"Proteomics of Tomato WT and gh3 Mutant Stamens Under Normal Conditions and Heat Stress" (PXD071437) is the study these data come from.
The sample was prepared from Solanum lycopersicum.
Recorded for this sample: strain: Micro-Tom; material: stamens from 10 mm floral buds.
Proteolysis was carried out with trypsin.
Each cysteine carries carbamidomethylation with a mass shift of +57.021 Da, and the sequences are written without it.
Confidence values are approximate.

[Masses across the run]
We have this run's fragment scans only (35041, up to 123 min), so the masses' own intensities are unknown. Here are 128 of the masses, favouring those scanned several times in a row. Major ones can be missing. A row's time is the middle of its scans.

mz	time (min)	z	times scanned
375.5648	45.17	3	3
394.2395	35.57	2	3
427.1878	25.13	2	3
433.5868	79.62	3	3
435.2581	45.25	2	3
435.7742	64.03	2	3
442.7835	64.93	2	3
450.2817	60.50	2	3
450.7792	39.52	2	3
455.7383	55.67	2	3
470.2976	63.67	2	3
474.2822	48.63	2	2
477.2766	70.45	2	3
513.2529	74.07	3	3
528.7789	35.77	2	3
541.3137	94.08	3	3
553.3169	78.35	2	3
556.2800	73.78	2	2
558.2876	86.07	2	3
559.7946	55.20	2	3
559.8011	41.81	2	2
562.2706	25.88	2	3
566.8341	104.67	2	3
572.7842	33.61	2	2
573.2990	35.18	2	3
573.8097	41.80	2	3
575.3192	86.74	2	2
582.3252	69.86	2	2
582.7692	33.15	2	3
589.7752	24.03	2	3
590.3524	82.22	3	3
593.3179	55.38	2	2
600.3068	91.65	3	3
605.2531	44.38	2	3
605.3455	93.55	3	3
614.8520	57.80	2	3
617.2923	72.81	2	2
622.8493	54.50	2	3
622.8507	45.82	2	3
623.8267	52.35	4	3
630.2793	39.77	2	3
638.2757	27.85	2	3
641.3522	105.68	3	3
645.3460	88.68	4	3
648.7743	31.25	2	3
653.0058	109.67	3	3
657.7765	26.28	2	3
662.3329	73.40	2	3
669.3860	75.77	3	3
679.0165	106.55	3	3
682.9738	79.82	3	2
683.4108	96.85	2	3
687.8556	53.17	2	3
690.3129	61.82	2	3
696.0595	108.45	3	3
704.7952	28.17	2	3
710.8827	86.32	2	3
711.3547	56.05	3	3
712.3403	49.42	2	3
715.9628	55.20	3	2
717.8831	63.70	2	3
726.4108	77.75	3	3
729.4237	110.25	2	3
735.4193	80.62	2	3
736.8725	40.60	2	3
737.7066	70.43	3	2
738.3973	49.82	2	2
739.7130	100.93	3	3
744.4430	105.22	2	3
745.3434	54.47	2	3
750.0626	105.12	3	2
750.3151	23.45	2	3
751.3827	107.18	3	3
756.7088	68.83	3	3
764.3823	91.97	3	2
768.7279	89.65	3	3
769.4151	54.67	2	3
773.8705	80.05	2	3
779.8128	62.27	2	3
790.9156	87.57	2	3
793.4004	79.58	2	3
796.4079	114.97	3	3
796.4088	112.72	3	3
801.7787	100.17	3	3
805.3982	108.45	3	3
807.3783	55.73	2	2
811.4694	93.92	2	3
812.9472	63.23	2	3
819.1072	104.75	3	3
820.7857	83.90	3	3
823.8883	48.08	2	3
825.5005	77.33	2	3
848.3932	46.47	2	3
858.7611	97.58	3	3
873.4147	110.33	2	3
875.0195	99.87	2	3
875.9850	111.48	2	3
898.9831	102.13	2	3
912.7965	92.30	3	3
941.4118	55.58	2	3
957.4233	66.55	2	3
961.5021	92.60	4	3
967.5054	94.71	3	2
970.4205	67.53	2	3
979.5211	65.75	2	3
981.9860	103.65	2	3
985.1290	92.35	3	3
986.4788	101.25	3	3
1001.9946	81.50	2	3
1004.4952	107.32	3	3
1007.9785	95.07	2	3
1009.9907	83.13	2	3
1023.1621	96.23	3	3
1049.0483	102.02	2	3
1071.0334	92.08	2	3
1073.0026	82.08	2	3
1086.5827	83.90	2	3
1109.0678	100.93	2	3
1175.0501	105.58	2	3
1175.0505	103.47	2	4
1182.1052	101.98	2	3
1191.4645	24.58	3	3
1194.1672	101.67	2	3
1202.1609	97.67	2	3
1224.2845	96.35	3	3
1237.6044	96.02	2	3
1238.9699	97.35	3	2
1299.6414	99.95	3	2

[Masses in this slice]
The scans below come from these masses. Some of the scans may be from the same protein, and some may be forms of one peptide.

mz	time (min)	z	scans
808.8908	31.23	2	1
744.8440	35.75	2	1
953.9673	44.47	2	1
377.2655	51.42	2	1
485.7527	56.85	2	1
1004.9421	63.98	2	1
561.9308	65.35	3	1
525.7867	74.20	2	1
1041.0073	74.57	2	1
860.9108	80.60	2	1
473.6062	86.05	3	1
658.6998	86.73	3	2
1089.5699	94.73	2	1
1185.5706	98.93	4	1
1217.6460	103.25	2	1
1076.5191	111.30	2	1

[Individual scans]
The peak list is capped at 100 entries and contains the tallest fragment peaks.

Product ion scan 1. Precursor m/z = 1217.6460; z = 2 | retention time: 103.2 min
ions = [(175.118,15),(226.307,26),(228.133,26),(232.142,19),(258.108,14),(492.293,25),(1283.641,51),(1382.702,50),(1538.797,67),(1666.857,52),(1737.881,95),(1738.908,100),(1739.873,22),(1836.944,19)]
Candidate sequences: {"INIGEAVAQGVVNNETLGYFIGR": 0.90}
Protein: glycine--tRNA ligase (A0A3Q7FU99)
Fragment matches: 175.118: y1; 228.133: b2; 232.142: y2; 258.108: internal GEA; 492.293: y4; 1283.641: y11; 1382.702: y12; 1538.797: y14; 1666.857: y15; 1737.881: y16; 1836.944: y17

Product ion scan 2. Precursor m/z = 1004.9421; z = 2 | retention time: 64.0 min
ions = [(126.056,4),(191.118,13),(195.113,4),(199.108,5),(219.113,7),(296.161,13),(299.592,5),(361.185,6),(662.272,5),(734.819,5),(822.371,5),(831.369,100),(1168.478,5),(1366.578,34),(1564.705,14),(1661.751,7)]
Candidate sequences: {"AFEPPTPTFTEEGEDEGR": 0.90}
Protein: Chloroplast J-like domain 1 (LOC101248473, A0A3Q7GQC7)
Fragment matches: 191.118: a2; 195.113: internal PP; 199.108: internal PT; 219.113: b2; 296.161: internal PPT; 361.185: y3; 662.272: y6; 822.371: y15-18^2+; 831.369: y15^2+; 1168.478: y10; 1366.578: y12; 1661.751: y15

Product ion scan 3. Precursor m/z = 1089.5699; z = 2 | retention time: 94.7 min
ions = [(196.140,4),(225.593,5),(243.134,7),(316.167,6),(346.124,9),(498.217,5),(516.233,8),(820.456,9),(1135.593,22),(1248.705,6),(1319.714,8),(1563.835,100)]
Candidate sequences: {"TDELGVPFAITVDSASSVTIR": 0.90}
Protein: glycine--tRNA ligase (A0A3Q7FU99)
Fragment matches: 243.134: internal EL; 316.167: internal PFA; 346.124: b3; 498.217: b5-18; 516.233: b5; 820.456: y8; 1135.593: y11; 1319.714: y13; 1563.835: y15

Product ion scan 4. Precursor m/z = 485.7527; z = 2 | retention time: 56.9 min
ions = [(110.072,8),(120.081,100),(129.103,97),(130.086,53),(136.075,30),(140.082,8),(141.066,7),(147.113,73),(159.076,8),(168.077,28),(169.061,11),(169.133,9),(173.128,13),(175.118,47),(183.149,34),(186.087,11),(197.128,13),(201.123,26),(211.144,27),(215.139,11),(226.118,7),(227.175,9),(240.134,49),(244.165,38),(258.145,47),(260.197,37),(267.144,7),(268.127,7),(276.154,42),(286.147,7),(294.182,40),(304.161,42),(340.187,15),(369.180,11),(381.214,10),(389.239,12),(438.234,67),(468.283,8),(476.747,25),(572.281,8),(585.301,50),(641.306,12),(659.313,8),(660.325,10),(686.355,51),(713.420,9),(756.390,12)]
Candidate sequences: {"QGVTFGSFK": 0.99}
Protein: Chloroplast J-like domain 1 (LOC101248473, A0A3Q7GQC7)
Fragment matches: 120.081: imm F; 129.103: y1-18; 130.086: y1-17; 147.113: y1; 168.077: b2-18; 169.061: b2-17; 173.128: internal VT-28; 186.087: b2; 201.123: internal VT; 240.134: internal GVT-18; 258.145: internal GVT; 267.144: b3-18; 268.127: b3-17; 294.182: y2; 369.180: b4-17; 381.214: y3; 438.234: y4; 476.747: prec-18^2+; 572.281: b6-18; 585.301: y5; 659.313: b7-18; 686.355: y6

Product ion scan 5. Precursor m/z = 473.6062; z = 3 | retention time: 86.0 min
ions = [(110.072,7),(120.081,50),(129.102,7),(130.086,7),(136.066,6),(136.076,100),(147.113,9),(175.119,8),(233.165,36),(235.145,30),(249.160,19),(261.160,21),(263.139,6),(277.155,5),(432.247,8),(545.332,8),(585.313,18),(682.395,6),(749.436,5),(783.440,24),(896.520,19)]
Candidate sequences: {"VYLFLTHLGIDK": 0.99}
Protein: glycine--tRNA ligase (A0A3Q7FU99)
Fragment matches: 110.072: imm H; 120.081: imm F; 129.102: y1-18; 130.086: y1-17; 136.076: imm Y; 147.113: y1; 233.165: internal LF-28; 235.145: a2; 249.160: internal YL-28; 261.160: internal LF; 263.139: b2; 277.155: internal YL; 432.247: y4; 545.332: y5; 682.395: y6; 783.440: y7; 896.520: y8

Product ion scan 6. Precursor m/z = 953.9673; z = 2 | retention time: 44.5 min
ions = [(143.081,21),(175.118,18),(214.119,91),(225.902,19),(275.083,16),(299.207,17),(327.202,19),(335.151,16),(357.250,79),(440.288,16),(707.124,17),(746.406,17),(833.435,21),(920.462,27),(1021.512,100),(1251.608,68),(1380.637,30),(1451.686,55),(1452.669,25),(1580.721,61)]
Candidate sequences: {"AAAIEAETETSSSNSTPLK": 0.99}
Protein: 2-C-methyl-D-erythritol 2,4-cyclodiphosphate synthase (ISPF, A0A3Q7HWC5)
Fragment matches: 143.081: b2; 214.119: b3; 299.207: a4; 327.202: b4; 357.250: y3; 440.288: y4-18; 746.406: y7; 833.435: y8; 920.462: y9; 1021.512: y10; 1251.608: y12; 1380.637: y13; 1451.686: y14; 1580.721: y15

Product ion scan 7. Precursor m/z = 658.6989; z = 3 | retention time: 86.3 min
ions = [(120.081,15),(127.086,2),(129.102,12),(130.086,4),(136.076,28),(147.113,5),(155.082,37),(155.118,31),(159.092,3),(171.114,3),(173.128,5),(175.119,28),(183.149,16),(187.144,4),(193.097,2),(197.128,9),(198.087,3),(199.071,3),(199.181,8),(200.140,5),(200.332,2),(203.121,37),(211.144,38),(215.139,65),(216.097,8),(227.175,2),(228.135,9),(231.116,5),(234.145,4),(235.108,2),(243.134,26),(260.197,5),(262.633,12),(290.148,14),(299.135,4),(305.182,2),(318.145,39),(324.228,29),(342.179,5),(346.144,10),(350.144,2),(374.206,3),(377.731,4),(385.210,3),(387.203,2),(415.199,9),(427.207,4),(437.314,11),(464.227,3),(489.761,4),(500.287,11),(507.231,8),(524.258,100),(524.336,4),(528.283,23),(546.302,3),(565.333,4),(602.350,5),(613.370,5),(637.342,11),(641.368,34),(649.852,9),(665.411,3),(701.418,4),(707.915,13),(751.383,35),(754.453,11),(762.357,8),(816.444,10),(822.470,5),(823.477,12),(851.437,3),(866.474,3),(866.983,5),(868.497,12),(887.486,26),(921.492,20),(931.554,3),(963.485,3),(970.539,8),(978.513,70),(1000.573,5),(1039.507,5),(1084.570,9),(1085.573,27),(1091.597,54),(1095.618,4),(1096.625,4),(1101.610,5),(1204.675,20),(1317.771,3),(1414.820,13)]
Candidate sequences: {"LEPGYPLIIGGINIPHDR": 0.99}
Protein: 2-C-methyl-D-erythritol 2,4-cyclodiphosphate synthase (ISPF, A0A3Q7HWC5)
Fragment matches: 127.086: internal PG-28; 136.076: imm Y; 155.082: internal PG; 171.114: internal IG; 175.119: y1; 183.149: internal PL-28; 199.181: internal LI-28; 200.140: internal IN-28; 211.144: internal PL; 215.139: a2; 227.175: internal LI; 228.135: internal IN; 243.134: b2; 262.633: y4^2+; 290.148: y2; 318.145: internal PGY; 324.228: internal PLI; 342.179: internal GGIN; 350.144: internal PHD; 374.206: internal YPL; 415.199: internal PGYP; 427.207: y3; 437.314: internal PLII; 489.761: y9^2+; 507.231: y4-17; 524.258: y4; 528.283: internal PGYPL; 546.302: y10^2+; 637.342: y5; 641.368: internal PGYPLI; 707.915: y13^2+; 751.383: y6; 866.474: y16^2+; 866.983: y16^2+ isotope; 921.492: y8; 978.513: y9; 1091.597: y10; 1204.675: y11; 1317.771: y12; 1414.820: y13
Another precursor seems to contribute: VMDFGTVFLASK/2 at m/z 657.84, with 147.113: y1; 231.116: b2; 234.145: y2; 305.182: y3; 346.144: b3; 565.333: y5; 822.470: y8; 1084.570: y10

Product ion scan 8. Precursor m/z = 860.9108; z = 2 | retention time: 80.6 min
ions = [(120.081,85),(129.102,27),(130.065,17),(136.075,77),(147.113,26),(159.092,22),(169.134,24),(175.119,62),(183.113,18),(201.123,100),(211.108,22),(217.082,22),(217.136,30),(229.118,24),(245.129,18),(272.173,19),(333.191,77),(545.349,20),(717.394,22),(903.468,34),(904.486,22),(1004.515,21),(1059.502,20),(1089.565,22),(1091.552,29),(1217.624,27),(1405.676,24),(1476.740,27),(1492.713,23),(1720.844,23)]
Candidate sequences: {"EVTDGQSTWGDVLWK": 0.99}
Protein: glycine--tRNA ligase (A0A3Q7FU99)
Fragment matches: 129.102: y1-18; 147.113: y1; 159.092: imm W; 201.123: a2; 211.108: b2-18; 217.082: internal TD; 229.118: b2; 333.191: y2; 545.349: y4; 717.394: y6; 903.468: y7; 1004.515: y8; 1091.552: y9; 1492.713: y13

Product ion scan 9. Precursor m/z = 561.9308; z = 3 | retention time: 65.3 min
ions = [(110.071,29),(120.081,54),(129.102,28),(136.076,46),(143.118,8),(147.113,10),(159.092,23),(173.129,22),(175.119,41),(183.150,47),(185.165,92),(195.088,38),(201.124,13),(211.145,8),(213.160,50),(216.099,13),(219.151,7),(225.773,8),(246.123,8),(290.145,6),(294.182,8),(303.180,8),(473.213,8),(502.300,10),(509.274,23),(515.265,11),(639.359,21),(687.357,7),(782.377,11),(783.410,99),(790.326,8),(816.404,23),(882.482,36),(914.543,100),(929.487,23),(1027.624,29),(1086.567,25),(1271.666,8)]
Candidate sequences: {"GHSTEGYGLSWSQFK": 0.85}
Protein: Histone-binding protein MSI1 (MSI1, O22466)
Fragment matches: 110.071: imm H; 120.081: imm F; 129.102: y1-18; 136.076: imm Y; 147.113: y1; 159.092: imm W; 195.088: b2; 294.182: y2; 509.274: y4; 782.377: y6

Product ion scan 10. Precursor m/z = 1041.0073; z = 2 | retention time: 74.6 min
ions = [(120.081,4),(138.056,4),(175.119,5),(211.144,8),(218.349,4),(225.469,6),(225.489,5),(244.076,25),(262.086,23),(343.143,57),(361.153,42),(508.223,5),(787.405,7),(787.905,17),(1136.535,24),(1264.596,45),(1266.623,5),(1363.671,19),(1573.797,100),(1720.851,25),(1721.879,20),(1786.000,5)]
Candidate sequences: {"CTVFPLVQNQQYEEVAR": 0.90}
Protein: glycine--tRNA ligase (A0A3Q7FU99)
Fragment matches: 120.081: imm F; 175.119: y1; 211.144: internal PL; 244.076: b2-18; 262.086: b2; 343.143: b3-18; 361.153: b3; 508.223: b4; 787.405: y13^2+; 1136.535: y9; 1264.596: y10; 1363.671: y11; 1573.797: y13; 1720.851: y14

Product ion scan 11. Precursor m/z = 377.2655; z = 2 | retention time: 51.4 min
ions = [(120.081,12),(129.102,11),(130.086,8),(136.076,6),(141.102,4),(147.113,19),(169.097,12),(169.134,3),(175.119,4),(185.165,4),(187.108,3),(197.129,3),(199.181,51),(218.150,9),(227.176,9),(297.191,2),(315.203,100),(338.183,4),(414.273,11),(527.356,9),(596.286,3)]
Candidate sequences: {"LIIVPAK": 0.99}
Protein: glycine--tRNA ligase (A0A3Q7FU99)
Fragment matches: 129.102: y1-18; 130.086: y1-17; 141.102: internal PA-28; 147.113: y1; 169.097: internal PA; 169.134: internal VP-28; 197.129: internal VP; 199.181: a2; 218.150: y2; 227.176: b2; 297.191: y3-18; 315.203: y3; 414.273: y4; 527.356: y5

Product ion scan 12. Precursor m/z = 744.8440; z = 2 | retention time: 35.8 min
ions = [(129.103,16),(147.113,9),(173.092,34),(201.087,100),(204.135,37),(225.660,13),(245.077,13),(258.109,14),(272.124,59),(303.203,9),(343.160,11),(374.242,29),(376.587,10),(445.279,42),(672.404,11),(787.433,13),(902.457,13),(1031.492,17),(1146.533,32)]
Candidate sequences: {"AEAADEDDGAVAAVGK": 0.99}
Protein: Mitochondrial import receptor subunit TOM7-1 (LOC101253699, A0A3Q7I202)
Fragment matches: 129.103: y1-18; 147.113: y1; 173.092: a2; 201.087: b2; 204.135: y2; 245.077: internal DE; 258.109: internal AAD; 272.124: b3; 303.203: y3; 343.160: b4; 374.242: y4; 445.279: y5; 672.404: y8; 787.433: y9; 902.457: y10; 1031.492: y11; 1146.533: y12

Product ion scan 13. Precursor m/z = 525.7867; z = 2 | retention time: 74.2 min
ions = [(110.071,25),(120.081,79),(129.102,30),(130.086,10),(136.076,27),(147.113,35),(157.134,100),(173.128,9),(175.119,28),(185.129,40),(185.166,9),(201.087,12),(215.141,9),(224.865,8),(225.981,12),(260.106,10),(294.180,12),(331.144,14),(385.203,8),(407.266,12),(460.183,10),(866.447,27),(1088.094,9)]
Candidate sequences: {"ALEAMQIFK": 0.50, "AIEAMQIFK": 0.50}
Mass alone cannot separate the I and L versions.
Protein: Histone-binding protein MSI1 (MSI1, O22466)
Fragment matches for the first candidate: 120.081: imm F; 129.102: y1-18; 130.086: y1-17; 147.113: y1; 157.134: a2; 185.129: b2; 201.087: internal EA; 260.106: internal MQ; 294.180: y2; 331.144: internal AMQ; 385.203: b4; 407.266: y3; 460.183: internal EAMQ; 866.447: y7

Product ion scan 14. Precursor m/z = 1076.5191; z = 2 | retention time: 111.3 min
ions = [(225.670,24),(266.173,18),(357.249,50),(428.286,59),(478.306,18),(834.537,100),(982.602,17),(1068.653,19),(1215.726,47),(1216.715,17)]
Candidate sequences: {"DGDEQMNFFSFPPLVAPIK": 0.90}
Protein: glycine--tRNA ligase (A0A3Q7FU99)
Fragment matches: 357.249: y3; 428.286: y4; 478.306: internal PPLVA; 834.537: y8; 1068.653: y10; 1215.726: y11

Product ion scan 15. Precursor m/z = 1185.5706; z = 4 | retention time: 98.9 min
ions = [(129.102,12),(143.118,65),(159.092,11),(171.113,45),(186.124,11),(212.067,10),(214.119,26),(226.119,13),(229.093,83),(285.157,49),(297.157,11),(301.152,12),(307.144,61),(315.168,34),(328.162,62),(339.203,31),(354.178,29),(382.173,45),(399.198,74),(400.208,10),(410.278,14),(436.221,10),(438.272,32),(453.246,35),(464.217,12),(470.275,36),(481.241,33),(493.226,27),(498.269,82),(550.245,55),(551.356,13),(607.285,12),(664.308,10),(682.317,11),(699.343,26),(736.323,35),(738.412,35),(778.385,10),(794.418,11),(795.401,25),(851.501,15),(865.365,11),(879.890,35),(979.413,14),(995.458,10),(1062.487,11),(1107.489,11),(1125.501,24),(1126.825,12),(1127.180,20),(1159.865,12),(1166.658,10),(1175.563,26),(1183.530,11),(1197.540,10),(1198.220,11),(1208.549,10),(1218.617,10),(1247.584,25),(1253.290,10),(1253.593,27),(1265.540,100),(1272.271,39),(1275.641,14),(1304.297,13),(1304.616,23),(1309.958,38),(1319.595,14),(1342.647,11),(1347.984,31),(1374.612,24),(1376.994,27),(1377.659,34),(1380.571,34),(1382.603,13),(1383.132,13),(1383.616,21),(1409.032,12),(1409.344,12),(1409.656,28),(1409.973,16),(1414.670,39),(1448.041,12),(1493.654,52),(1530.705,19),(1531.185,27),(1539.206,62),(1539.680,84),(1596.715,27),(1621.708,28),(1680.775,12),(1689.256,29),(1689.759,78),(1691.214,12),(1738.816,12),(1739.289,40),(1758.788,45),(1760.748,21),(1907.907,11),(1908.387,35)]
Candidate sequences: unidentified

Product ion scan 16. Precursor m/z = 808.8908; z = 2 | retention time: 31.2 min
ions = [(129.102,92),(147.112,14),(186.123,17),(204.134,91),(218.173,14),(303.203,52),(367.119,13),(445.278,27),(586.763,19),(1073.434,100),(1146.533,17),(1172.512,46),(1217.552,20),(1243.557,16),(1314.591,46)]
Compared with scan 12, this peptide measures about 128.09 Da heavier. The peaks in common include scan 12's y1, y2, y3, y5 and y12.
Candidate sequences: {"KAEAADEDDGAVAAVGK": 0.99}
Protein: Mitochondrial import receptor subunit TOM7-1 (LOC101253699, A0A3Q7I202)
Fragment matches: 129.102: y1-18; 147.112: y1; 186.123: y2-18; 204.134: y2; 303.203: y3; 445.278: y5; 586.763: b12^2+; 1073.434: b11; 1146.533: y12; 1172.512: b12; 1217.552: y13; 1243.557: b13; 1314.591: b14

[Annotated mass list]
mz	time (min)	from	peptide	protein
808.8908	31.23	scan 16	KAEAADEDDGAVAAVGK	Mitochondrial import receptor subunit TOM7-1 (A0A3Q7I202)
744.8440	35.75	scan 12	AEAADEDDGAVAAVGK	Mitochondrial import receptor subunit TOM7-1 (A0A3Q7I202)
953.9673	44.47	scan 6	AAAIEAETETSSSNSTPLK	ISPF
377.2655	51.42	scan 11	LIIVPAK	glycine--tRNA ligase (A0A3Q7FU99)
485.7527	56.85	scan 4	QGVTFGSFK	Chloroplast J-like domain 1 (A0A3Q7GQC7)
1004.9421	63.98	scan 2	AFEPPTPTFTEEGEDEGR	Chloroplast J-like domain 1 (A0A3Q7GQC7)
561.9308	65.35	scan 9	GHSTEGYGLSWSQFK	MSI1
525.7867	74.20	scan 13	ALEAMQIFK (I or L uncertain)	MSI1
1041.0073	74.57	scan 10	CTVFPLVQNQQYEEVAR	glycine--tRNA ligase (A0A3Q7FU99)
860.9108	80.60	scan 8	EVTDGQSTWGDVLWK	glycine--tRNA ligase (A0A3Q7FU99)
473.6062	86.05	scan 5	VYLFLTHLGIDK	glycine--tRNA ligase (A0A3Q7FU99)
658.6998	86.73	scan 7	LEPGYPLIIGGINIPHDR	ISPF
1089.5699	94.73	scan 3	TDELGVPFAITVDSASSVTIR	glycine--tRNA ligase (A0A3Q7FU99)
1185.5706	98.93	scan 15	unknown	-
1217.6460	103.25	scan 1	INIGEAVAQGVVNNETLGYFIGR	glycine--tRNA ligase (A0A3Q7FU99)
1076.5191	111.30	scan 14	DGDEQMNFFSFPPLVAPIK	glycine--tRNA ligase (A0A3Q7FU99)

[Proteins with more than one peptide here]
- Scans 1, 3, 5, 8, 10, 11 and 14: 7 peptides of glycine--tRNA ligase (A0A3Q7FU99). These scans cover residues 284-318, 389-395, 496-531, 560-580 and 601-615 of its 621 residues.
- Scans 2 and 4: 2 peptides of Chloroplast J-like domain 1 (LOC101248473, A0A3Q7GQC7). These scans cover residues 131-139 and 209-226 of its 294 residues.
- Scans 6 and 7: 2 peptides of 2-C-methyl-D-erythritol 2,4-cyclodiphosphate synthase (ISPF, A0A3Q7HWC5). These scans cover residues 78-96 and 111-128 of its 256 residues.
- Scans 9 and 13: 2 peptides of Histone-binding protein MSI1 (MSI1, O22466). These scans cover residues 176-190 and 216-224 of its 424 residues.
- Scans 12 and 16: 2 peptides of Mitochondrial import receptor subunit TOM7-1 (LOC101253699, A0A3Q7I202). These scans cover residues 16-32 of its 77 residues.